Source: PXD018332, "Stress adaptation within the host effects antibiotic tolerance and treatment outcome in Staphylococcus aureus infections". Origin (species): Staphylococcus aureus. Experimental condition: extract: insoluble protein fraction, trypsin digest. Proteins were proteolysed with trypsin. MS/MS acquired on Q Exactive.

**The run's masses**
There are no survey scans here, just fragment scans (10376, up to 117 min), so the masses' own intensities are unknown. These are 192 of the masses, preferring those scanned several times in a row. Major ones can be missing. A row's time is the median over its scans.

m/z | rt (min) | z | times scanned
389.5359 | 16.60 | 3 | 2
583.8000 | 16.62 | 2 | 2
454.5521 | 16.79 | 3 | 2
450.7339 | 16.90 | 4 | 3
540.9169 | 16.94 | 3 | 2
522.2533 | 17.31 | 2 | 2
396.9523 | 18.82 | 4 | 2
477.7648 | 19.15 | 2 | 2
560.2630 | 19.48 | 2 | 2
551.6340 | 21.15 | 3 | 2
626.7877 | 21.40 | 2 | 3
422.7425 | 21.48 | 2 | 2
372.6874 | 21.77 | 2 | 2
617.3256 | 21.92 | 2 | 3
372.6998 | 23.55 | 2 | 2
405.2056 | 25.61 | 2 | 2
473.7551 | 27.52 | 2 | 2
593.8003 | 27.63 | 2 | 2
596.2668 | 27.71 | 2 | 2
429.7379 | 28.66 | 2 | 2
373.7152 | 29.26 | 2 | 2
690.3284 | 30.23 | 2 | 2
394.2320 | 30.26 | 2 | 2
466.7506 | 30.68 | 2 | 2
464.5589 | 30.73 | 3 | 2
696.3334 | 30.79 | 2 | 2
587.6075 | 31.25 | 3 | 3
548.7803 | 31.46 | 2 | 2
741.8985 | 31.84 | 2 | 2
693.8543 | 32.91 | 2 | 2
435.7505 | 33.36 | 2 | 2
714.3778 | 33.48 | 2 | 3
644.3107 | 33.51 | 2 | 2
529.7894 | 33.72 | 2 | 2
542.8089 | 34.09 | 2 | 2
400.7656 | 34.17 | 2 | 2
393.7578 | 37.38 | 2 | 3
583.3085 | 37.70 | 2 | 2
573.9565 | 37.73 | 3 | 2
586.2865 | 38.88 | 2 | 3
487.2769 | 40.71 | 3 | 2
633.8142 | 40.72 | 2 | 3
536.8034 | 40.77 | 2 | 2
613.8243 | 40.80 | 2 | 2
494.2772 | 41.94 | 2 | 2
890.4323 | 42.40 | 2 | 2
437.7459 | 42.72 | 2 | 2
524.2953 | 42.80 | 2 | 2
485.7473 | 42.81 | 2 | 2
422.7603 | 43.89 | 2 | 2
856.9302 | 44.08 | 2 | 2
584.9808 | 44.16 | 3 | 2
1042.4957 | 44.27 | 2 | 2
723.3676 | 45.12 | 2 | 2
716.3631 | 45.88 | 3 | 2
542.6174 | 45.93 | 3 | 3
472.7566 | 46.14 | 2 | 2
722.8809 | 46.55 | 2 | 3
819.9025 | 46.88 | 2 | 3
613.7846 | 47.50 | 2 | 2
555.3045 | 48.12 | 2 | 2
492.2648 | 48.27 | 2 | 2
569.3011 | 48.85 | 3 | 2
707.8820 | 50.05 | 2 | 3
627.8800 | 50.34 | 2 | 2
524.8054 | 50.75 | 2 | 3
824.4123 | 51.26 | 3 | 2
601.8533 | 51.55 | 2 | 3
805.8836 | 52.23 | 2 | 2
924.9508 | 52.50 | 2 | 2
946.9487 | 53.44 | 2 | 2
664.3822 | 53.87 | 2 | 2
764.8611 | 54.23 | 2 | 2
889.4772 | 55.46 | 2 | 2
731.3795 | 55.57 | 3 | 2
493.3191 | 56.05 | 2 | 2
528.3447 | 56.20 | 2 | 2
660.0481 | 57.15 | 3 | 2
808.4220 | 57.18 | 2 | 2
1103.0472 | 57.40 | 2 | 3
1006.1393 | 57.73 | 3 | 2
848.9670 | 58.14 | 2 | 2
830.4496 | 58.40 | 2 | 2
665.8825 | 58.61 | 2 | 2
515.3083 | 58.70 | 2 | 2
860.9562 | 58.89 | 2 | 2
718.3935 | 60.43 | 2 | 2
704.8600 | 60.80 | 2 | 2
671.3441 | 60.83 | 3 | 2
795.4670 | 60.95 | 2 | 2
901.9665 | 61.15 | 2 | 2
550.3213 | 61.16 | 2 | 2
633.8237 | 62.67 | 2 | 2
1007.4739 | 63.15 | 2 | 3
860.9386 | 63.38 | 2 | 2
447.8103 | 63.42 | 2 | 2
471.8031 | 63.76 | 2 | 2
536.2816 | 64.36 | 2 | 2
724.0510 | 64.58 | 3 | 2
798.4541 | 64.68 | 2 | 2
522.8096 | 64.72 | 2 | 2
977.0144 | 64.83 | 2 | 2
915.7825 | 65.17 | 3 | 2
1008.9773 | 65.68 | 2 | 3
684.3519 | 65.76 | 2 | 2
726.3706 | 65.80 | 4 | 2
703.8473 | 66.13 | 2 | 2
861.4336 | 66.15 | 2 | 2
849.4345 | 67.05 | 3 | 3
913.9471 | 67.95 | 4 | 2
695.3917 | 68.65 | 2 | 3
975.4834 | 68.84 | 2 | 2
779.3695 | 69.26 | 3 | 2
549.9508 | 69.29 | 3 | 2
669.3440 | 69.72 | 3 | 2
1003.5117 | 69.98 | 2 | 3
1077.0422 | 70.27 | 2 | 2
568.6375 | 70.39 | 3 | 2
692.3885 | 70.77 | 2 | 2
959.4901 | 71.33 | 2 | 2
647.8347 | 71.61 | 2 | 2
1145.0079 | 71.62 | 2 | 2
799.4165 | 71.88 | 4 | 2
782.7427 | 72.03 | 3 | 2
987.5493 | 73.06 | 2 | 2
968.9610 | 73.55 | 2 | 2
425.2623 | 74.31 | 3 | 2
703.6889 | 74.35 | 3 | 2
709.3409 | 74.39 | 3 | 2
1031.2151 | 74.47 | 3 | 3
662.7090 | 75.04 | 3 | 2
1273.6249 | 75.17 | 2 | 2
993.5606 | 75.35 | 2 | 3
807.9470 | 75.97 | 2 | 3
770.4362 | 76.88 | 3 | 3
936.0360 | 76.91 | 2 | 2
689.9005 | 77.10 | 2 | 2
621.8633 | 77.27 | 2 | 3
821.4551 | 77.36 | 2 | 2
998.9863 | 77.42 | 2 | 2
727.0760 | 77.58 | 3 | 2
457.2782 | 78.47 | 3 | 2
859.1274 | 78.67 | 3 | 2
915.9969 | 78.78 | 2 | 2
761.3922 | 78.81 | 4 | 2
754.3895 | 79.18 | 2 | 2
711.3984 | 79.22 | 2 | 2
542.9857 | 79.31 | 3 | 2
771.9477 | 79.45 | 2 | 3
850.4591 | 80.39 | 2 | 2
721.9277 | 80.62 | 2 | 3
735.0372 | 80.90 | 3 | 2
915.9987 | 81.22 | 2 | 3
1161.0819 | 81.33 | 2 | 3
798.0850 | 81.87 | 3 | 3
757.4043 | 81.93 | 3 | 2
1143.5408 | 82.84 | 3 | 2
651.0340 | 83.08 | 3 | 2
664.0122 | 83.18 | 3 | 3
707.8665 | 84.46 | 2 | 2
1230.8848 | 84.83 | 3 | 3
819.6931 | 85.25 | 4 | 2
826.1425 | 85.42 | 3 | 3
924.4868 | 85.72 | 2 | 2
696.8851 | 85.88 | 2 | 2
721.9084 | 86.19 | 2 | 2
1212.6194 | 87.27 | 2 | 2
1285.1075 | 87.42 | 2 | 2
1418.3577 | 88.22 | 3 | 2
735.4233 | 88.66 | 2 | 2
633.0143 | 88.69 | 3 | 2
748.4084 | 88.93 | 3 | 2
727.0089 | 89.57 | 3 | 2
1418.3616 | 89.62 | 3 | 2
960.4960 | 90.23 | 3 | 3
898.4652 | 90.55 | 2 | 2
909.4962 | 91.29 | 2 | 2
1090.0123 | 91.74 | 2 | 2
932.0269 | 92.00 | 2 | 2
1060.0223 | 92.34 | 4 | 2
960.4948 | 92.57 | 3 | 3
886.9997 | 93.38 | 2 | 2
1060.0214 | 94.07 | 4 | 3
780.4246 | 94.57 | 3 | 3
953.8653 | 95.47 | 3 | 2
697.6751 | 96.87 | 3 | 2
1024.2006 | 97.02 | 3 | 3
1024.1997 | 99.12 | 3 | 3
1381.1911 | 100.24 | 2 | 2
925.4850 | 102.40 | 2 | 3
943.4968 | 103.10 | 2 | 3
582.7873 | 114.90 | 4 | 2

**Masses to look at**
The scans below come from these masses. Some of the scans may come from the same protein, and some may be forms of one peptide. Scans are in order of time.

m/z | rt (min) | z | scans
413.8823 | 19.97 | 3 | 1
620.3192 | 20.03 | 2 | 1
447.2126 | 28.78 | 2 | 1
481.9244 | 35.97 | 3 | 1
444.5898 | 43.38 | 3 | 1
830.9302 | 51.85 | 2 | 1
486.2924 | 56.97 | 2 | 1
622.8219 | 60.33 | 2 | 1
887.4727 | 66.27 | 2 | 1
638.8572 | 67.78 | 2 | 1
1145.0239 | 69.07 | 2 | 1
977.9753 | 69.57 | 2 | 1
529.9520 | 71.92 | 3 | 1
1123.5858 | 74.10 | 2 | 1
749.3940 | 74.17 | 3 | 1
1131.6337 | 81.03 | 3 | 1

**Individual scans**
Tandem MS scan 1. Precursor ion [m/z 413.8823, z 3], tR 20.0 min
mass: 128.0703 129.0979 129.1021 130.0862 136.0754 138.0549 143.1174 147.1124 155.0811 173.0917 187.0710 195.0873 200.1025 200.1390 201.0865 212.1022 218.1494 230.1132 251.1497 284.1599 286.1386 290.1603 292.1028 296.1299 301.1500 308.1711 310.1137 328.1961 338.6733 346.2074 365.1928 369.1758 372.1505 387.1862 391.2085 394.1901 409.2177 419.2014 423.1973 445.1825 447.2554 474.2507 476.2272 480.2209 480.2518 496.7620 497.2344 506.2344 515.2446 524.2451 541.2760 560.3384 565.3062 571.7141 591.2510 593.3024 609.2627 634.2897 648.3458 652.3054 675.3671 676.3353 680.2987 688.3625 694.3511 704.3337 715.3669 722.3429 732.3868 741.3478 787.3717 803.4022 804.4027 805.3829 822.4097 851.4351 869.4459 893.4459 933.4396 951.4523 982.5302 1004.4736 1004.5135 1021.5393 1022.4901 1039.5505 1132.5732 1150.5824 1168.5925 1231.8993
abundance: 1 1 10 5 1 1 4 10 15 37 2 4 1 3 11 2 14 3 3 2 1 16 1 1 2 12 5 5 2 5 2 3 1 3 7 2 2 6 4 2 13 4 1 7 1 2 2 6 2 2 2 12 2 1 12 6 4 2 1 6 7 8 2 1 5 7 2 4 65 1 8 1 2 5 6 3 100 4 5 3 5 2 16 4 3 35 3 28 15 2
Possible identities:
#1 AEGLHGDITQAK (prob. 99%)
From: DEAD-box ATP-dependent RNA helicase CshA (cshA, Q99SH6)
Annotation: 147.1124 (y1); 218.1494 (y2); 346.2074 (y3); 447.2554 (y4); 560.3384 (y5); 675.3671 (y6); 732.3868 (y7); 869.4459 (y8); 982.5302 (y9); 1039.5505 (y10); 1168.5925 (y11); 201.0865 (b2); 680.2987 (b7); 1022.4901 (b10); 129.1021 (y1-H2O); 130.0862 (y1-NH3); 200.1390 (y2-H2O); 328.1961 (y3-H2O); 715.3669 (y7-NH3); 851.4351 (y8-H2O); 1021.5393 (y10-H2O); 1150.5824 (y11-H2O); 1004.4736 (b10-H2O); 173.0917 (a2); 230.1132 (a3); 652.3054 (a7); 187.0710 (int(EG)); 195.0873 (int(HG)); 200.1025 (int(QA)); 251.1497 (int(LH)); 286.1386 (int(GDI)); 301.1500 (int(TQA)); 308.1711 (int(GLH)); 310.1137 (int(HGD)); 365.1928 (int(GLHG)); 387.1862 (int(GDIT)); 423.1973 (int(LHGD))

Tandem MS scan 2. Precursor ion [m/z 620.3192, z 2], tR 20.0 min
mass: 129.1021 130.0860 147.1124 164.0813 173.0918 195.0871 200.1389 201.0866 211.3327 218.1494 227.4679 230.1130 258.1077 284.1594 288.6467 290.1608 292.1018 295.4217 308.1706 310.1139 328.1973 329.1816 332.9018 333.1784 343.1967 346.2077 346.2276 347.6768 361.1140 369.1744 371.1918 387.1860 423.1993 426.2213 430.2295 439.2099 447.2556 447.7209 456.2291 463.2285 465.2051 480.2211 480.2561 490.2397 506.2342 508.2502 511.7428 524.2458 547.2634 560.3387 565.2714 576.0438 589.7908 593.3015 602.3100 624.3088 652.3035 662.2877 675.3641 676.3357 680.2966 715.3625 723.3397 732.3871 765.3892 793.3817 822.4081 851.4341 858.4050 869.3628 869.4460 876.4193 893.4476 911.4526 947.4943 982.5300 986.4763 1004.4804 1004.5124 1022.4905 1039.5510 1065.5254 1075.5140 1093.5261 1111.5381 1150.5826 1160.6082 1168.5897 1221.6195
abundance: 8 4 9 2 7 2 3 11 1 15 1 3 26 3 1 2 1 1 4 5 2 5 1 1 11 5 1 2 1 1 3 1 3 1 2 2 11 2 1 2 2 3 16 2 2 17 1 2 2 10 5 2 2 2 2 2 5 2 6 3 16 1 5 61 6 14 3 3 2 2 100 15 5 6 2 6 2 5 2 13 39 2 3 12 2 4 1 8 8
Same neutral mass as scan 1, in a different charge state and at about the same time. Recurring here: that scan's y4, y5, y6, y7, y8, y9, y10 and y11.
Possible identities:
#1 AEGLHGDITQAK (prob. 99%)
From: DEAD-box ATP-dependent RNA helicase CshA (cshA, Q99SH6)
Annotation: 147.1124 (y1); 218.1494 (y2); 346.2077 (y3); 447.2556 (y4); 560.3387 (y5); 675.3641 (y6); 732.3871 (y7); 869.4460 (y8); 982.5300 (y9); 1039.5510 (y10); 1168.5897 (y11); 201.0866 (b2); 258.1077 (b3); 371.1918 (b4); 508.2502 (b5); 565.2714 (b6); 680.2966 (b7); 793.3817 (b8); 447.7209 (b9++); 1022.4905 (b10); 511.7428 (b10++); 1093.5261 (b11); 547.2634 (b11++); 129.1021 (y1-H2O); 130.0860 (y1-NH3); 200.1389 (y2-H2O); 328.1973 (y3-H2O); 329.1816 (y3-NH3); 430.2295 (y4-NH3); 715.3625 (y7-NH3); 851.4341 (y8-H2O); 426.2213 (y8-H2O++); 1150.5826 (y11-H2O); 490.2397 (b5-H2O); 662.2877 (b7-H2O); 876.4193 (b9-H2O); 1004.4804 (b10-H2O); 1075.5140 (b11-H2O); 173.0918 (a2); 230.1130 (a3); 343.1967 (a4); 480.2561 (a5); 652.3035 (a7); 765.3892 (a8); 1065.5254 (a11); 195.0871 (int(HG)); 308.1706 (int(GLH)); 310.1139 (int(HGD)); 387.1860 (int(GDIT)); 423.1993 (int(LHGD))

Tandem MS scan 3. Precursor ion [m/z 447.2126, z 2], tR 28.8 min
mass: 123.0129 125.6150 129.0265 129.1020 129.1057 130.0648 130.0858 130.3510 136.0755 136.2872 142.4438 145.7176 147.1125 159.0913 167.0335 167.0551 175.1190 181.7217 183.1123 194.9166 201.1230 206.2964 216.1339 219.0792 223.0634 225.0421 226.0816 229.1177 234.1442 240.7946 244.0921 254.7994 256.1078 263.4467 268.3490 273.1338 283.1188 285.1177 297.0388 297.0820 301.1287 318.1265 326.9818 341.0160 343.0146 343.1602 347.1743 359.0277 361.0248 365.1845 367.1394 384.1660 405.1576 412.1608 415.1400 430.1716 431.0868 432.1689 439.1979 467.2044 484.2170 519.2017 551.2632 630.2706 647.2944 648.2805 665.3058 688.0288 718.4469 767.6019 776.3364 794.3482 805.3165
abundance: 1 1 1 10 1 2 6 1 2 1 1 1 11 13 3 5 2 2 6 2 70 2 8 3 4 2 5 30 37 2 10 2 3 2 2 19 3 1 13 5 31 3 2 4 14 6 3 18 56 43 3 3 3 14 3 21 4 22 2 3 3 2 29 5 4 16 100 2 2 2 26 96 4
Possible identities:
#1 VENWMSK (prob. 99%)
From: DEAD-box ATP-dependent RNA helicase CshA (cshA, Q99SH6)
Annotation: 147.1125 (y1); 234.1442 (y2); 365.1845 (y3); 551.2632 (y4); 665.3058 (y5); 794.3482 (y6); 229.1177 (b2); 343.1602 (b3); 129.1020 (y1-H2O); 130.0858 (y1-NH3); 216.1339 (y2-H2O); 347.1743 (y3-H2O); 647.2944 (y5-H2O); 648.2805 (y5-NH3); 776.3364 (y6-H2O); 201.1230 (a2); 219.0792 (int(MS)); 226.0816 (int(EN-H2O)); 244.0921 (int(EN)); 273.1338 (int(NW-CO)); 301.1287 (int(NW)); 318.1265 (int(WM)); 405.1576 (int(WMS)); 412.1608 (int(ENW-H2O)); 430.1716 (int(ENW)); 432.1689 (int(NWM)); 519.2017 (int(NWMS)); 159.0913 (imm. W)

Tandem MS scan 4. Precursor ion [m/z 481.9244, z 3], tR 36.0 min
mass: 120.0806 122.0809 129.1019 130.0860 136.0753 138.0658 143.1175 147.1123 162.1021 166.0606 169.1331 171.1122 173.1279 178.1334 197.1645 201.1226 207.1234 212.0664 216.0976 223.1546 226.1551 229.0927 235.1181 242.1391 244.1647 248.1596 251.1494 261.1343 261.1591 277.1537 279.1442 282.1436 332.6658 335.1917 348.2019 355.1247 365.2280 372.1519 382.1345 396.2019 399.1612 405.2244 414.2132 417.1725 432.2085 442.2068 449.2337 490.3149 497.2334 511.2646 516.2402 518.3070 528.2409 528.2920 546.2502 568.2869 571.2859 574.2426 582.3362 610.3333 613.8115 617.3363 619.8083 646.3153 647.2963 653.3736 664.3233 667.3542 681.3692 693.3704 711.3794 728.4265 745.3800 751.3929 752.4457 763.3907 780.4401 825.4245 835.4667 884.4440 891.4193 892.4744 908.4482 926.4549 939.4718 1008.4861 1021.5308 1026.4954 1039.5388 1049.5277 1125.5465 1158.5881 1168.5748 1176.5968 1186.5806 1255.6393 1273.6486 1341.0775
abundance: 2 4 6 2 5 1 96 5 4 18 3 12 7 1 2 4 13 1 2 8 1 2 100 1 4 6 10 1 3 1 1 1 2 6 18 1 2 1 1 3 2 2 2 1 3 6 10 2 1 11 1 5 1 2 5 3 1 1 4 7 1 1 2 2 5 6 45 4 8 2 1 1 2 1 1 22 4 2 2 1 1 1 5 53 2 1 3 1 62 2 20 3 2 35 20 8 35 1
Possible identities:
#1 GIPHLYVTNNSTK (prob. 99%)
From: Acid sugar phosphatase (nagD, Q99VE8)
Annotation: 147.1123 (y1); 248.1596 (y2); 335.1917 (y3); 449.2337 (y4); 282.1436 (y5++); 664.3233 (y6); 332.6658 (y6++); 763.3907 (y7); 926.4549 (y8); 1039.5388 (y9); 1176.5968 (y10); 1273.6486 (y11); 171.1122 (b2); 405.2244 (b4); 518.3070 (b5); 681.3692 (b6); 780.4401 (b7); 129.1019 (y1-H2O); 130.0860 (y1-NH3); 432.2085 (y4-NH3); 546.2502 (y5-NH3); 646.3153 (y6-H2O); 647.2963 (y6-NH3); 745.3800 (y7-H2O); 908.4482 (y8-H2O); 1021.5308 (y9-H2O); 511.2646 (y9-H2O++); 1158.5881 (y10-H2O); 1255.6393 (y11-H2O); 143.1175 (a2); 490.3149 (a5); 653.3736 (a6); 752.4457 (a7); 173.1279 (int(VT-CO)); 201.1226 (int(VT)); 207.1234 (int(PH-CO)); 216.0976 (int(TN)); 223.1546 (int(HL-CO)); 229.0927 (int(NN)); 235.1181 (int(PH)); 251.1494 (int(HL)); 277.1537 (int(LY)); 348.2019 (int(IPH)); 414.2132 (int(HLY)); 417.1725 (int(TNNS)); 610.3333 (int(PHLYV)); 711.3794 (int(PHLYVT)); 136.0753 (imm. Y)

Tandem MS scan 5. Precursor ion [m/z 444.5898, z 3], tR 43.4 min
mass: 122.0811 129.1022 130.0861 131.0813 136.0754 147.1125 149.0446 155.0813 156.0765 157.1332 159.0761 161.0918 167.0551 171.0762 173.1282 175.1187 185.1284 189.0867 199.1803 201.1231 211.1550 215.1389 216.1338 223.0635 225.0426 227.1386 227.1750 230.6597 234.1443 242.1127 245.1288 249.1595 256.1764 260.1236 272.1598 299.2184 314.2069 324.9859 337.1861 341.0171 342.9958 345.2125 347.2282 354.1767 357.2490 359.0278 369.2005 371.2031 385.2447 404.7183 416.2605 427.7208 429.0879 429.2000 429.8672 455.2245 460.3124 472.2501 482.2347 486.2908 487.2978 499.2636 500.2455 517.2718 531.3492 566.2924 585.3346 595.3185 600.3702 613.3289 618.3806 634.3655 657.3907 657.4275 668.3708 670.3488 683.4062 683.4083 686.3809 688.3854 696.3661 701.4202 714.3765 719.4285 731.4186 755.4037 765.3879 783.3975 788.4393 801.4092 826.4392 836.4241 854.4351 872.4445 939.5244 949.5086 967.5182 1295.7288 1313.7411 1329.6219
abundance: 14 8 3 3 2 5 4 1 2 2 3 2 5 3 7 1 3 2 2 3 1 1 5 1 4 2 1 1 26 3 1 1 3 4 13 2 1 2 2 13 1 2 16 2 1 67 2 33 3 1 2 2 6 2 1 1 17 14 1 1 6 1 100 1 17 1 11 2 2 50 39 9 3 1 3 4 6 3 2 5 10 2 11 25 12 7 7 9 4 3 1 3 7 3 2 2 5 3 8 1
Possible identities:
#1 RVDELTSALISK (prob. 99%)
From: DEAD-box ATP-dependent RNA helicase CshA (cshA, Q99SH6)
Annotation: 147.1125 (y1); 234.1443 (y2); 347.2282 (y3); 460.3124 (y4); 230.6597 (y4++); 531.3492 (y5); 618.3806 (y6); 719.4285 (y7); 256.1764 (b2); 371.2031 (b3); 500.2455 (b4); 613.3289 (b5); 714.3765 (b6); 801.4092 (b7); 872.4445 (b8); 129.1022 (y1-H2O); 130.0861 (y1-NH3); 216.1338 (y2-H2O); 600.3702 (y6-H2O); 701.4202 (y7-H2O); 354.1767 (b3-NH3); 482.2347 (b4-H2O); 242.1127 (b4-NH3++); 595.3185 (b5-H2O); 696.3661 (b6-H2O); 783.3975 (b7-H2O); 854.4351 (b8-H2O); 427.7208 (b8-H2O++); 967.5182 (b9-H2O); 472.2501 (a4); 585.3346 (a5); 686.3809 (a6); 131.0813 (int(SA-CO)); 157.1332 (int(AL-CO)); 159.0761 (int(SA)); 161.0918 (int(TS-CO)); 171.0762 (int(TS-H2O)); 173.1282 (int(IS-CO)); 185.1284 (int(AL)); 189.0867 (int(TS)); 199.1803 (int(LI-CO)); 201.1231 (int(IS)); 215.1389 (int(LT)); 227.1750 (int(LI)); 260.1236 (int(TSA)); 272.1598 (int(SAL)); 314.2069 (int(LIS)); 385.2447 (int(SALI))

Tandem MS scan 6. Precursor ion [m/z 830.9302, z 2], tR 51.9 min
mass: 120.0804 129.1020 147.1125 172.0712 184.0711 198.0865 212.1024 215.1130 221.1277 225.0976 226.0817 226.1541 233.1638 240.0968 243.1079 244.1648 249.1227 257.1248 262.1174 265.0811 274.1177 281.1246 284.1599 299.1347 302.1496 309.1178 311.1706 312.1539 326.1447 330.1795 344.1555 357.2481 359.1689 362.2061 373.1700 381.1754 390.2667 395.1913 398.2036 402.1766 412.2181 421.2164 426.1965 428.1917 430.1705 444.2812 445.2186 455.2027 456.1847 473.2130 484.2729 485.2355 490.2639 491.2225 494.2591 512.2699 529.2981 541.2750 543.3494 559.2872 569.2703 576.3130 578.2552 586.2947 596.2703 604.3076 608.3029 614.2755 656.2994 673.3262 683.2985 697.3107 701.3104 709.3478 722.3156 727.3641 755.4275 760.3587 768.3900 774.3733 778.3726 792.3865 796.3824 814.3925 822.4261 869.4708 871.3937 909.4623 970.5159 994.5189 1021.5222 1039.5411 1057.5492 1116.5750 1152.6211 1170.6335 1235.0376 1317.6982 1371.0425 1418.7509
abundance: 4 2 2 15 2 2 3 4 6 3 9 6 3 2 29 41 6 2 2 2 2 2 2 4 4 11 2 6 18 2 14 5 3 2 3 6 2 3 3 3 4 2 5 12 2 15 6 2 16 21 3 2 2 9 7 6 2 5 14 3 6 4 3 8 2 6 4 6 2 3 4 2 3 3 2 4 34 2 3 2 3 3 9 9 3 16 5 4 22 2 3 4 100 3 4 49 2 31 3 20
Possible identities:
#1 NGATFISTNPDVSIPK (prob. 99%)
From: Acid sugar phosphatase (nagD, Q99VE8)
Annotation: 147.1125 (y1); 244.1648 (y2); 357.2481 (y3); 444.2812 (y4); 543.3494 (y5); 755.4275 (y7); 869.4708 (y8); 970.5159 (y9); 1057.5492 (y10); 1170.6335 (y11); 1317.6982 (y12); 1418.7509 (y13); 172.0712 (b2); 243.1079 (b3); 344.1555 (b4); 491.2225 (b5); 604.3076 (b6); 792.3865 (b8); 129.1020 (y1-H2O); 226.1541 (y2-H2O); 1039.5411 (y10-H2O); 1152.6211 (y11-H2O); 225.0976 (b3-H2O); 226.0817 (b3-NH3); 326.1447 (b4-H2O); 473.2130 (b5-H2O); 586.2947 (b6-H2O); 673.3262 (b7-H2O); 774.3733 (b8-H2O); 215.1130 (a3); 576.3130 (a6); 212.1024 (int(NP)); 221.1277 (int(TF-CO)); 249.1227 (int(TF)); 312.1539 (int(PDV)); 362.2061 (int(TFI)); 426.1965 (int(NPDV)); 512.2699 (int(PDVSI)); 120.0804 (imm. F)

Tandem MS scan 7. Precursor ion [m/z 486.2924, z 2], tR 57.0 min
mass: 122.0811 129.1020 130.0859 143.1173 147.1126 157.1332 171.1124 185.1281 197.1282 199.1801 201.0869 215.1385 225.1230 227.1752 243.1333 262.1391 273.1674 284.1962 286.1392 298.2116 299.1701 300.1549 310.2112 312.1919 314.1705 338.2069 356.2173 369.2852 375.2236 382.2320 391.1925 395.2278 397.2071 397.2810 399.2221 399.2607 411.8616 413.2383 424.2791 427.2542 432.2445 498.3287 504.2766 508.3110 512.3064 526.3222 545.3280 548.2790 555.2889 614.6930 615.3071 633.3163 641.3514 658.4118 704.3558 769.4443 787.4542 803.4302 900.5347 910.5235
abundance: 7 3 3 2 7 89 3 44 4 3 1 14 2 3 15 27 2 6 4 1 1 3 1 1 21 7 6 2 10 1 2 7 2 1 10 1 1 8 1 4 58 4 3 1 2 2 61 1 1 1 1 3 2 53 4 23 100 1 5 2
Possible identities:
#1 ALEILGLDK (prob. 99%)
From: Acid sugar phosphatase (nagD, Q99VE8)
Annotation: 147.1126 (y1); 262.1391 (y2); 375.2236 (y3); 432.2445 (y4); 545.3280 (y5); 273.1674 (y5++); 658.4118 (y6); 787.4542 (y7); 900.5347 (y8); 185.1281 (b2); 314.1705 (b3); 427.2542 (b4); 129.1020 (y1-H2O); 130.0859 (y1-NH3); 769.4443 (y7-H2O); 157.1332 (a2); 399.2607 (a4); 143.1173 (int(LG-CO)); 171.1124 (int(LG)); 199.1801 (int(IL-CO)); 215.1385 (int(LE-CO)); 225.1230 (int(LE-H2O)); 227.1752 (int(IL)); 243.1333 (int(LE)); 284.1962 (int(ILG)); 286.1392 (int(GLD)); 338.2069 (int(LEI-H2O)); 356.2173 (int(LEI)); 397.2810 (int(ILGL)); 399.2221 (int(LGLD)); 413.2383 (int(EILG))
Looks chimeric with: QAGVGAAVVAELSER/3 at m/z 486.26, with 391.1925 (y3); 504.2766 (y4); 555.2889 (b7); 633.3163 (y5); 704.3558 (y6)

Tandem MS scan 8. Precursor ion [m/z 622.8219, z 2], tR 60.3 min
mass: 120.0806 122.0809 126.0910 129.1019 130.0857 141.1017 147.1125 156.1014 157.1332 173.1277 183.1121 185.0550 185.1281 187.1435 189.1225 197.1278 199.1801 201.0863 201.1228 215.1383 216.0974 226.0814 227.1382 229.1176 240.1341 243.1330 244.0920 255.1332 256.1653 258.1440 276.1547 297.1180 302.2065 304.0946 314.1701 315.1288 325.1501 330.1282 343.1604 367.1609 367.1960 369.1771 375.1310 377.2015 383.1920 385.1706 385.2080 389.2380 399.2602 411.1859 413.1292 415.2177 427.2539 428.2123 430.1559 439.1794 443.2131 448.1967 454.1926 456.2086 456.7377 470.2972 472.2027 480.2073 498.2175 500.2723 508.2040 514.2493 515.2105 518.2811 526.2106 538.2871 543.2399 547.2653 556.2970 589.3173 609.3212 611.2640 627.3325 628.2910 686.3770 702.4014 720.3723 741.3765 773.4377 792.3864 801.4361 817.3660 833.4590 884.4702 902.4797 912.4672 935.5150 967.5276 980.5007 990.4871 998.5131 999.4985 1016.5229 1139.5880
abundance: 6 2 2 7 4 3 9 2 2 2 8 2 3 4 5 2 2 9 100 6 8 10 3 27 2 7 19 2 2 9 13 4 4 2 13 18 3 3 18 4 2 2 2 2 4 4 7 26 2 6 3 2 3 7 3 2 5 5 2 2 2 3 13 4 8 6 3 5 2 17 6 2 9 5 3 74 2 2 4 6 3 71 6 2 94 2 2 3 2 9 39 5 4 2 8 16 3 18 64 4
Possible identities:
#1 DLNEAIAELEK (prob. 99%)
From: Acid sugar phosphatase (nagD, Q99VE8)
Annotation: 147.1125 (y1); 276.1547 (y2); 389.2380 (y3); 518.2811 (y4); 589.3173 (y5); 702.4014 (y6); 773.4377 (y7); 902.4797 (y8); 1016.5229 (y9); 229.1176 (b2); 343.1604 (b3); 472.2027 (b4); 543.2399 (b5); 129.1019 (y1-H2O); 130.0857 (y1-NH3); 258.1440 (y2-H2O); 500.2723 (y4-H2O); 884.4702 (y8-H2O); 998.5131 (y9-H2O); 999.4985 (y9-NH3); 556.2970 (y10-H2O++); 325.1501 (b3-H2O); 454.1926 (b4-H2O); 526.2106 (b5-NH3); 201.1228 (a2); 157.1332 (int(AI-CO)); 185.1281 (int(AI)); 201.0863 (int(EA)); 215.1383 (int(EL-CO)); 216.0974 (int(NE-CO)); 226.0814 (int(NE-H2O)); 243.1330 (int(EL)); 244.0920 (int(NE)); 256.1653 (int(AIA)); 297.1180 (int(NEA-H2O)); 314.1701 (int(EAI)); 315.1288 (int(NEA)); 385.2080 (int(EAIA)); 427.2539 (int(IAEL)); 428.2123 (int(LNEA)); 443.2131 (int(AELE))

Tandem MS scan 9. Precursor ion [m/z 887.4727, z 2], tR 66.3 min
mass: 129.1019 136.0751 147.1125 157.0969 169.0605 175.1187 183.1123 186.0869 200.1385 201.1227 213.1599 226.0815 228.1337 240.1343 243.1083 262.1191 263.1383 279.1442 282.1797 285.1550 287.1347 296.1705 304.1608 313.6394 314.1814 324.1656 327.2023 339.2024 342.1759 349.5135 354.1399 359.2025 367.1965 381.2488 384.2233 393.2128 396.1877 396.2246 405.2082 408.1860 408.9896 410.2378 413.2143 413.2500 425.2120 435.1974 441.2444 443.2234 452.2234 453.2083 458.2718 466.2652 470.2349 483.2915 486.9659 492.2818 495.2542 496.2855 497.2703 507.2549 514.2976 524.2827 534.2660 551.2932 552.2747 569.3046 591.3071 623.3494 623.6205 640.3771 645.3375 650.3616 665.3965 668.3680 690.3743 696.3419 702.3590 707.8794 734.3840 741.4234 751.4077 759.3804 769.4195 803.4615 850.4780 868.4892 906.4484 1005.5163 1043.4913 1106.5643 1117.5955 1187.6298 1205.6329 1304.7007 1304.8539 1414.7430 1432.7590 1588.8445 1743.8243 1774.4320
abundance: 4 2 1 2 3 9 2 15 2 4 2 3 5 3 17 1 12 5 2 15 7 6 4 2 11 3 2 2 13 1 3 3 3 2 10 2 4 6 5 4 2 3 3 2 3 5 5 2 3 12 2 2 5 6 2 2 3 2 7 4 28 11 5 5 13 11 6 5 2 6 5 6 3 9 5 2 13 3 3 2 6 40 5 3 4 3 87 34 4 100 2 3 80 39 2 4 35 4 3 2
Possible identities:
#1 GQGVQVVTVFGGMPIER (prob. 99%)
From: DEAD-box ATP-dependent RNA helicase CshA (cshA, Q99SH6)
Annotation: 175.1187 (y1); 304.1608 (y2); 514.2976 (y4); 645.3375 (y5); 702.3590 (y6); 759.3804 (y7); 906.4484 (y8); 1005.5163 (y9); 1106.5643 (y10); 1205.6329 (y11); 1304.7007 (y12); 1432.7590 (y13); 1588.8445 (y15); 186.0869 (b2); 243.1083 (b3); 342.1759 (b4); 470.2349 (b5); 569.3046 (b6); 668.3680 (b7); 769.4195 (b8); 868.4892 (b9); 287.1347 (y2-NH3); 496.2855 (y4-H2O); 497.2703 (y4-NH3); 1187.6298 (y11-H2O); 1414.7430 (y13-H2O); 707.8794 (y13-H2O++); 169.0605 (b2-NH3); 226.0815 (b3-NH3); 324.1656 (b4-H2O); 452.2234 (b5-H2O); 453.2083 (b5-NH3); 551.2932 (b6-H2O); 552.2747 (b6-NH3); 650.3616 (b7-H2O); 751.4077 (b8-H2O); 850.4780 (b9-H2O); 314.1814 (a4); 640.3771 (a7); 741.4234 (a8); 129.1019 (int(GV-CO)); 157.0969 (int(GV)); 183.1123 (int(VT-H2O)); 200.1385 (int(VQ-CO)); 201.1227 (int(VT)); 228.1337 (int(VQ)); 262.1191 (int(FGG)); 285.1550 (int(QGV)); 327.2023 (int(VQV)); 384.2233 (int(GVQV)); 413.2143 (int(QGVQ))

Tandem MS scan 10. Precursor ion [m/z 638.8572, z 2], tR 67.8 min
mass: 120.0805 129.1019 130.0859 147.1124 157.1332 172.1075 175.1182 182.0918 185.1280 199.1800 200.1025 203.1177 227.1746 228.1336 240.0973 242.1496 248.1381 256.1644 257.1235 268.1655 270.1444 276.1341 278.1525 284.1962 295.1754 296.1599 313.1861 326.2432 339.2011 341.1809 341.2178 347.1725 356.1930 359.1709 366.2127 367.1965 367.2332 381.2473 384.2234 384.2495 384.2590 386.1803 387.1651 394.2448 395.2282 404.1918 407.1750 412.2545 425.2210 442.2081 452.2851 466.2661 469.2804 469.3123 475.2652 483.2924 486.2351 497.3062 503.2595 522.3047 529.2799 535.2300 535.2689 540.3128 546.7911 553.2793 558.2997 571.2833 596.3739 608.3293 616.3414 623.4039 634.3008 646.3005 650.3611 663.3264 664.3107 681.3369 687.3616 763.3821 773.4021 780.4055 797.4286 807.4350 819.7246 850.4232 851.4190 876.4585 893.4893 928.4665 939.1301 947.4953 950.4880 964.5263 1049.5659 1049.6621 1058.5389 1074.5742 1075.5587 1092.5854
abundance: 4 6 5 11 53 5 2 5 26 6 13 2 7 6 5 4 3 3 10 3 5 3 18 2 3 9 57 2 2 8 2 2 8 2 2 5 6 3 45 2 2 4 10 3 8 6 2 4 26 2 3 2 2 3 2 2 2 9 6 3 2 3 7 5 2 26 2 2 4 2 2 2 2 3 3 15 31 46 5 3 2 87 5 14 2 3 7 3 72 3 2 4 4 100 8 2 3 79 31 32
Possible identities:
#1 AIQALVQQFMK (prob. 99%)
From: DEAD-box ATP-dependent RNA helicase CshA (cshA, Q99SH6)
Annotation: 147.1124 (y1); 278.1525 (y2); 425.2210 (y3); 553.2793 (y4); 681.3369 (y5); 780.4055 (y6); 893.4893 (y7); 964.5263 (y8); 1092.5854 (y9); 546.7911 (y9++); 185.1280 (b2); 313.1861 (b3); 384.2234 (b4); 497.3062 (b5); 596.3739 (b6); 129.1019 (y1-H2O); 130.0859 (y1-NH3); 535.2689 (y4-H2O); 664.3107 (y5-NH3); 763.3821 (y6-NH3); 876.4585 (y7-NH3); 947.4953 (y8-NH3); 1075.5587 (y9-NH3); 295.1754 (b3-H2O); 296.1599 (b3-NH3); 366.2127 (b4-H2O); 367.1965 (b4-NH3); 157.1332 (a2); 469.3123 (a5); 172.1075 (int(QA-CO)); 200.1025 (int(QA)); 228.1336 (int(VQ)); 242.1496 (int(IQ)); 248.1381 (int(QF-CO)); 257.1235 (int(QQ)); 276.1341 (int(QF)); 284.1962 (int(ALV)); 341.2178 (int(LVQ)); 356.1930 (int(VQQ)); 404.1918 (int(QQF)); 407.1750 (int(QFM)); 412.2545 (int(QALV)); 503.2595 (int(VQQF)); 535.2300 (int(QQFM)); 120.0805 (imm. F)

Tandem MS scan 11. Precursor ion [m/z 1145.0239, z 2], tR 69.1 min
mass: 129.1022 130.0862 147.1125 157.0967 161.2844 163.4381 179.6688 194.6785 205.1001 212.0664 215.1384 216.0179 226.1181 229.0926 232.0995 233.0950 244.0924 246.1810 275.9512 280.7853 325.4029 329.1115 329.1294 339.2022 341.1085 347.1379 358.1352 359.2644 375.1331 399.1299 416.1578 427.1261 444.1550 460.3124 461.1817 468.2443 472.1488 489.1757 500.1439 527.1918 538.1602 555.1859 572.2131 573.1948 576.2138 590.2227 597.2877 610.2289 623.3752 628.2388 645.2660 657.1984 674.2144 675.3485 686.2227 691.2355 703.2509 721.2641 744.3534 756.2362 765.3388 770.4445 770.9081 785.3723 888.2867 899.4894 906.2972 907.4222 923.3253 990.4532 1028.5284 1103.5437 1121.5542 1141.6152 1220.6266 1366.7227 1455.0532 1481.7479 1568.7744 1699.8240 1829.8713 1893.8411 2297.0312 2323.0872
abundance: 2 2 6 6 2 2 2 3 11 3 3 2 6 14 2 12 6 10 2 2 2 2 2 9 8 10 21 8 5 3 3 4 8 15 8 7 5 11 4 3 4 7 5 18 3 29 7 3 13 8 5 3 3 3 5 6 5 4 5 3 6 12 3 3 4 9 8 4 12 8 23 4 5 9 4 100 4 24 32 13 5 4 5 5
Possible identities:
#1 TMNNEMSDPQIEEFYTIVK (prob. 99%)
From: DEAD-box ATP-dependent RNA helicase CshA (cshA, Q99SH6)
Annotation: 147.1125 (y1); 246.1810 (y2); 359.2644 (y3); 460.3124 (y4); 623.3752 (y5); 770.4445 (y6); 899.4894 (y7); 1028.5284 (y8); 1141.6152 (y9); 1366.7227 (y11); 1481.7479 (y12); 1568.7744 (y13); 1699.8240 (y14); 233.0950 (b2); 347.1379 (b3); 461.1817 (b4); 590.2227 (b5); 721.2641 (b6); 923.3253 (b8); 129.1022 (y1-H2O); 130.0862 (y1-NH3); 675.3485 (y11-NH3++); 329.1294 (b3-H2O); 444.1550 (b4-NH3); 572.2131 (b5-H2O); 573.1948 (b5-NH3); 703.2509 (b6-H2O); 906.2972 (b8-NH3); 205.1001 (a2); 215.1384 (int(TI)); 226.1181 (int(PQ)); 229.0926 (int(NN)); 244.0924 (int(NE)); 339.2022 (int(PQI)); 358.1352 (int(NNE)); 375.1331 (int(NEM)); 468.2443 (int(PQIE)); 489.1757 (int(MNNE)); 597.2877 (int(PQIEE)); 744.3534 (int(PQIEEF))

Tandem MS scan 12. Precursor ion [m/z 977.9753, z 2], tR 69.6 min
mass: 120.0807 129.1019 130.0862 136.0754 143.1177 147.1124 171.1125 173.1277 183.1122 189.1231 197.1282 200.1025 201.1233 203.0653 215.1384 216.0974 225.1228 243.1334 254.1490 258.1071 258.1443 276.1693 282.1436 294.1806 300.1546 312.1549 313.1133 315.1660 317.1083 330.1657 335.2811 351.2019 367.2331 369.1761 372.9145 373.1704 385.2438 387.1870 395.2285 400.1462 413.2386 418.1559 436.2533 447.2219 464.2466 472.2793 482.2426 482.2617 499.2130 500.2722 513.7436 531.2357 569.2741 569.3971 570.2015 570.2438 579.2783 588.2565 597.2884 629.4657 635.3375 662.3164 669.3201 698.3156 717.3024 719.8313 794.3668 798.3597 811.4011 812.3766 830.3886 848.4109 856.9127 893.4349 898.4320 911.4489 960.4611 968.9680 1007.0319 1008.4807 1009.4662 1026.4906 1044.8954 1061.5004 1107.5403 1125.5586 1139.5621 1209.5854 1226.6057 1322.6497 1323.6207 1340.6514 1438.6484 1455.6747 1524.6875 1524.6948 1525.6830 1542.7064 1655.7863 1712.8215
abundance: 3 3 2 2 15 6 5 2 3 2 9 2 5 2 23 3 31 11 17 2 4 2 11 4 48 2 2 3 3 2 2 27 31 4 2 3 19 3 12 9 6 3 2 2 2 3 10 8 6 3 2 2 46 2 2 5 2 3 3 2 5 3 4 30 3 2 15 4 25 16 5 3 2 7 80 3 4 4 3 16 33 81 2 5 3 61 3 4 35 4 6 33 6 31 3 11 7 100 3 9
Possible identities:
#1 ELGISDNTVQSLESMGFK (prob. 99%)
From: DEAD-box ATP-dependent RNA helicase CshA (cshA, Q99SH6)
Annotation: 147.1124 (y1); 294.1806 (y2); 351.2019 (y3); 482.2426 (y4); 569.2741 (y5); 698.3156 (y6); 811.4011 (y7); 898.4320 (y8); 1026.4906 (y9); 513.7436 (y9++); 1125.5586 (y10); 1226.6057 (y11); 1340.6514 (y12); 1455.6747 (y13); 1542.7064 (y14); 1655.7863 (y15); 1712.8215 (y16); 856.9127 (y16++); 243.1334 (b2); 300.1546 (b3); 413.2386 (b4); 500.2722 (b5); 830.3886 (b8); 129.1019 (y1-H2O); 130.0862 (y1-NH3); 276.1693 (y2-H2O); 794.3668 (y7-NH3); 1008.4807 (y9-H2O); 1009.4662 (y9-NH3); 1107.5403 (y10-H2O); 1209.5854 (y11-NH3); 1322.6497 (y12-H2O); 1323.6207 (y12-NH3); 662.3164 (y12-NH3++); 1438.6484 (y13-NH3); 719.8313 (y13-NH3++); 1524.6948 (y14-H2O); 1525.6830 (y14-NH3); 225.1228 (b2-H2O); 282.1436 (b3-H2O); 395.2285 (b4-H2O); 482.2617 (b5-H2O); 597.2884 (b6-H2O); 812.3766 (b8-H2O); 911.4489 (b9-H2O); 215.1384 (a2); 385.2438 (a4); 472.2793 (a5); 968.9680 (precursor-H2O++); 143.1177 (int(LG-CO)); 171.1125 (int(LG)); 173.1277 (int(IS-CO)); 183.1122 (int(IS-H2O)); 201.1233 (int(IS)); 203.0653 (int(SD)); 216.0974 (int(NT)); 258.1443 (int(GIS)); 312.1549 (int(SLE-H2O)); 315.1660 (int(NTV)); 317.1083 (int(SDN)); 330.1657 (int(SLE)); 373.1704 (int(GISD)); 418.1559 (int(SDNT)); 120.0807 (imm. F)

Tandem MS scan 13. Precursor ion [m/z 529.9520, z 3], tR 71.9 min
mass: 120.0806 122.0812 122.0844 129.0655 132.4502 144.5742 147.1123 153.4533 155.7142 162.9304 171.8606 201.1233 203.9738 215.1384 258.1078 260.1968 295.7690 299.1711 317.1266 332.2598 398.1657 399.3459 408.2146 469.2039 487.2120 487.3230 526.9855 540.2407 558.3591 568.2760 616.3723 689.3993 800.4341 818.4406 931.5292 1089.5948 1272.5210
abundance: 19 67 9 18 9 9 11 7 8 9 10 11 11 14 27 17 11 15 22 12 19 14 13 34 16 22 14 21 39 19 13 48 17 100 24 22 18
Possible identities:
#1 GAEAAVSAIEMANLLK (prob. 99%)
From: 6,7-dimethyl-8-ribityllumazine synthase (ribH, P0C600)
Annotation: 147.1123 (y1); 260.1968 (y2); 487.3230 (y4); 558.3591 (y5); 689.3993 (y6); 818.4406 (y7); 931.5292 (y8); 1089.5948 (y10); 129.0655 (b2); 258.1078 (b3); 800.4341 (y7-H2O); 568.2760 (b7-H2O); 299.1711 (int(ANL)); 317.1266 (int(MAN))

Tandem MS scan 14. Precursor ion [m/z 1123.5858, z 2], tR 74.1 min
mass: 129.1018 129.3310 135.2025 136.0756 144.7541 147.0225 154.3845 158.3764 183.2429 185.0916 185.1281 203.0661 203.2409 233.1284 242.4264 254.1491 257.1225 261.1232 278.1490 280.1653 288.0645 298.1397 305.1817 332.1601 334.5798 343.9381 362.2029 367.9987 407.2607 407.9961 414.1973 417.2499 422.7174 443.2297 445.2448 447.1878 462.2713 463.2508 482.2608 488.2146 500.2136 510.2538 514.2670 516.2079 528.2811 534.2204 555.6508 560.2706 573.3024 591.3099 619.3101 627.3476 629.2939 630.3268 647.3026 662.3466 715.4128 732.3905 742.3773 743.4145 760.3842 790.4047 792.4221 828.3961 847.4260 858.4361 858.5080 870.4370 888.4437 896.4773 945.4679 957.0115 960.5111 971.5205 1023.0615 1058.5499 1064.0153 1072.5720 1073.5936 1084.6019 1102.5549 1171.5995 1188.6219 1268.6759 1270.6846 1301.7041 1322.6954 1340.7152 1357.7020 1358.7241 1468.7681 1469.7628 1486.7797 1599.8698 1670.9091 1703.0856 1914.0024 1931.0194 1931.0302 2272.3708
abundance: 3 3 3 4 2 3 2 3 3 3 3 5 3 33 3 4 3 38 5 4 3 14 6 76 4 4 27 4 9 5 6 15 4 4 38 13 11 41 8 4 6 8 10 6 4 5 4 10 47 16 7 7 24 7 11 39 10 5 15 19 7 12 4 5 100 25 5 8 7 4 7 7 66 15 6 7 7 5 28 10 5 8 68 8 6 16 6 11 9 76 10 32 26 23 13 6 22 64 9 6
Possible identities:
#1 DSIPYALQGIDILGQAQTGTGK (prob. 99%)
From: DEAD-box ATP-dependent RNA helicase CshA (cshA, Q99SH6)
Annotation: 305.1817 (y3); 362.2029 (y4); 463.2508 (y5); 591.3099 (y6); 662.3466 (y7); 790.4047 (y8); 847.4260 (y9); 960.5111 (y10); 1073.5936 (y11); 1188.6219 (y12); 1301.7041 (y13); 1358.7241 (y14); 1486.7797 (y15); 1599.8698 (y16); 1670.9091 (y17); 1931.0194 (y19); 203.0661 (b2); 647.3026 (b6); 760.3842 (b7); 888.4437 (b8); 945.4679 (b9); 1058.5499 (b10); 129.1018 (y1-H2O); 445.2448 (y5-H2O); 573.3024 (y6-H2O); 1171.5995 (y12-NH3); 1340.7152 (y14-H2O); 1468.7681 (y15-H2O); 1469.7628 (y15-NH3); 1914.0024 (y19-NH3); 957.0115 (y19-H2O++); 298.1397 (b3-H2O); 629.2939 (b6-H2O); 742.3773 (b7-H2O); 870.4370 (b8-H2O); 619.3101 (a6); 732.3905 (a7); 185.1281 (int(AL)); 233.1284 (int(PY-CO)); 257.1225 (int(GQA)); 261.1232 (int(PY)); 332.1601 (int(PYA)); 414.1973 (int(QGID)); 630.3268 (int(PYALQG)); 136.0756 (imm. Y)

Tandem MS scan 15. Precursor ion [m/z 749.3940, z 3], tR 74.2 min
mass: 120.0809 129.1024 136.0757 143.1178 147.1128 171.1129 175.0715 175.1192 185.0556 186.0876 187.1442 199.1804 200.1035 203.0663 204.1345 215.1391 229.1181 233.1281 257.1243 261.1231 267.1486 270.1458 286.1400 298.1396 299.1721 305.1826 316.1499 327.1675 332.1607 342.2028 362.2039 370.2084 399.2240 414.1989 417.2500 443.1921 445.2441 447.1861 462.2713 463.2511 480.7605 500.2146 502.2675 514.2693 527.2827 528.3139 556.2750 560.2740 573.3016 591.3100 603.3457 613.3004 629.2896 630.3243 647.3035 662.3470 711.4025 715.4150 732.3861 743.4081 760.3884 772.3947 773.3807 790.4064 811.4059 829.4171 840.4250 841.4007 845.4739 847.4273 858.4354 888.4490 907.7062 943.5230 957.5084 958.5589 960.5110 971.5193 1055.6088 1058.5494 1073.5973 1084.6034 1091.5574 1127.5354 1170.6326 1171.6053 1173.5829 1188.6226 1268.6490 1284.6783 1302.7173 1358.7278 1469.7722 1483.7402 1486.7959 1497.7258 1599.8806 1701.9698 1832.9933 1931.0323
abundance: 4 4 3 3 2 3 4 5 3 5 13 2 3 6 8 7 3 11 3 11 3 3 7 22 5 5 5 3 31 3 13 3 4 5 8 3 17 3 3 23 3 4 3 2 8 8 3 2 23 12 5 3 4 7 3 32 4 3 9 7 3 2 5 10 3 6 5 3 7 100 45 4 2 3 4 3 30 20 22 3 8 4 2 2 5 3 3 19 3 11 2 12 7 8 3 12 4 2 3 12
Same neutral mass as scan 14, in a different charge state and at about the same time. The peaks in common include scan 14's y9, y10, y11, y12, y14, y15, y16 and y19.
Possible identities:
#1 DSIPYALQGIDILGQAQTGTGK (prob. 99%)
From: DEAD-box ATP-dependent RNA helicase CshA (cshA, Q99SH6)
Annotation: 147.1128 (y1); 204.1345 (y2); 305.1826 (y3); 362.2039 (y4); 463.2511 (y5); 591.3100 (y6); 662.3470 (y7); 790.4064 (y8); 847.4273 (y9); 960.5110 (y10); 480.7605 (y10++); 1073.5973 (y11); 1188.6226 (y12); 1358.7278 (y14); 1486.7959 (y15); 1599.8806 (y16); 1931.0323 (y19); 203.0663 (b2); 316.1499 (b3); 647.3035 (b6); 760.3884 (b7); 888.4490 (b8); 1058.5494 (b10); 1173.5829 (b11); 129.1024 (y1-H2O); 445.2441 (y5-H2O); 573.3016 (y6-H2O); 772.3947 (y8-H2O); 773.3807 (y8-NH3); 829.4171 (y9-H2O); 1171.6053 (y12-NH3); 1284.6783 (y13-NH3); 1469.7722 (y15-NH3); 957.5084 (y19-NH3++); 185.0556 (b2-H2O); 298.1396 (b3-H2O); 629.2896 (b6-H2O); 1268.6490 (b12-H2O); 175.0715 (a2); 143.1178 (int(GI-CO)); 171.1129 (int(GI)); 186.0876 (int(QG)); 200.1035 (int(QA)); 229.1181 (int(ID)); 233.1281 (int(PY-CO)); 257.1243 (int(GQA)); 261.1231 (int(PY)); 286.1400 (int(GID)); 299.1721 (int(LQG)); 332.1607 (int(PYA)); 342.2028 (int(IDI)); 370.2084 (int(ALQG)); 399.2240 (int(GIDI)); 414.1989 (int(QGID)); 630.3243 (int(PYALQG)); 136.0757 (imm. Y)

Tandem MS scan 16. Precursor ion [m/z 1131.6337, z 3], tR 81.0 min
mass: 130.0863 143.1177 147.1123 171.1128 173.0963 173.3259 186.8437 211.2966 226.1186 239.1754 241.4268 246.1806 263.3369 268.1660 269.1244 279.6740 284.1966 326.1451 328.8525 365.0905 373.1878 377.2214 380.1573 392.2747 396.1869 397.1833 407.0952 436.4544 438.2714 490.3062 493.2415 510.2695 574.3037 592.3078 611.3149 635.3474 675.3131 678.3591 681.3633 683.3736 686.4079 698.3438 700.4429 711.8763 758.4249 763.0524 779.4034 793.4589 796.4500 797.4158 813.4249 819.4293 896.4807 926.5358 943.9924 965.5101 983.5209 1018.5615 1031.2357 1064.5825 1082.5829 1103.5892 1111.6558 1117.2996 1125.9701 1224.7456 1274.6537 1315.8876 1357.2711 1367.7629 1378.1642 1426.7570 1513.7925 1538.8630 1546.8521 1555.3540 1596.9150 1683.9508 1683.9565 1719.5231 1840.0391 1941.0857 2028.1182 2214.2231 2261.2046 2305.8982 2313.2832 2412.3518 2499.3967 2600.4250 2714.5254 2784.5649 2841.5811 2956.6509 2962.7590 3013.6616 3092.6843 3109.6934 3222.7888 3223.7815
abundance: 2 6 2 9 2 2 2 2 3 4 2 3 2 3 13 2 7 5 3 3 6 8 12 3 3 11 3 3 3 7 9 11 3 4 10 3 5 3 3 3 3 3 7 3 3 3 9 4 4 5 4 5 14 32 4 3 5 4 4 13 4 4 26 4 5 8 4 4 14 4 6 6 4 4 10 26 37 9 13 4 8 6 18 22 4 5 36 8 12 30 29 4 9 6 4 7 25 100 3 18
Possible identities:
#1 GLLPGNGAITSVVSVSTGVSPQFIGKPEPIIMVK (prob. 99%)
From: Acid sugar phosphatase (nagD, Q99VE8)
Annotation: 147.1123 (y1); 246.1806 (y2); 377.2214 (y3); 490.3062 (y4); 700.4429 (y6); 926.5358 (y8); 1111.6558 (y10); 1224.7456 (y11); 686.4079 (y12++); 1596.9150 (y14); 1683.9508 (y15); 1840.0391 (y17); 1941.0857 (y18); 2028.1182 (y19); 2214.2231 (y21); 2313.2832 (y22); 2412.3518 (y23); 2499.3967 (y24); 2600.4250 (y25); 1357.2711 (y26++); 2784.5649 (y27); 2841.5811 (y28); 3109.6934 (y31); 1555.3540 (y31++); 3222.7888 (y32); 171.1128 (b2); 284.1966 (b3); 438.2714 (b5); 793.4589 (b9); 130.0863 (y1-NH3); 3092.6843 (y31-NH3); 1546.8521 (y31-NH3++); 592.3078 (b7-NH3); 143.1177 (a2); 226.1186 (int(PQ)); 268.1660 (int(LPG)); 269.1244 (int(PGN)); 326.1451 (int(PGNG)); 373.1878 (int(PQF)); 397.1833 (int(PGNGA)); 510.2695 (int(PGNGAI)); 681.3633 (int(PEPIIM))

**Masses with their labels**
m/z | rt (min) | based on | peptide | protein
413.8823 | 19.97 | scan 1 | AEGLHGDITQAK | cshA
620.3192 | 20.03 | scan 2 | AEGLHGDITQAK | cshA
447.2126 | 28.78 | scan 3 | VENWMSK | cshA
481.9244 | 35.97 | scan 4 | GIPHLYVTNNSTK | nagD
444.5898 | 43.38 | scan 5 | RVDELTSALISK | cshA
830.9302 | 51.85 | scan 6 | NGATFISTNPDVSIPK | nagD
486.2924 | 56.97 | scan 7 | ALEILGLDK | nagD
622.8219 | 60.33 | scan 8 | DLNEAIAELEK | nagD
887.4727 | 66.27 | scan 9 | GQGVQVVTVFGGMPIER | cshA
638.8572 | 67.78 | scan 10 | AIQALVQQFMK | cshA
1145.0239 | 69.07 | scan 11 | TMNNEMSDPQIEEFYTIVK | cshA
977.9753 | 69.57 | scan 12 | ELGISDNTVQSLESMGFK | cshA
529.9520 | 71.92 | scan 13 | GAEAAVSAIEMANLLK | ribH
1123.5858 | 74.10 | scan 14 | DSIPYALQGIDILGQAQTGTGK | cshA
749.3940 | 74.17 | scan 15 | DSIPYALQGIDILGQAQTGTGK | cshA
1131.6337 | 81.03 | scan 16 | GLLPGNGAITSVVSVSTGVSPQFIGKPEPIIMVK | nagD

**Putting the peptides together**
- Scans 1, 2, 3, 5, 9, 10, 11, 12, 14 and 15: 8 peptides of DEAD-box ATP-dependent RNA helicase CshA (cshA, Q99SH6). These scans cover residues 6-23, 31-52, 95-111, 188-198, 205-223, 252-263, 267-278 and 386-392 of its 506 residues.
- Scans 4, 6, 7, 8 and 16: 5 peptides of Acid sugar phosphatase (nagD, Q99VE8). These scans cover residues 36-48, 139-154, 157-199 and 249-259 of its 259 residues.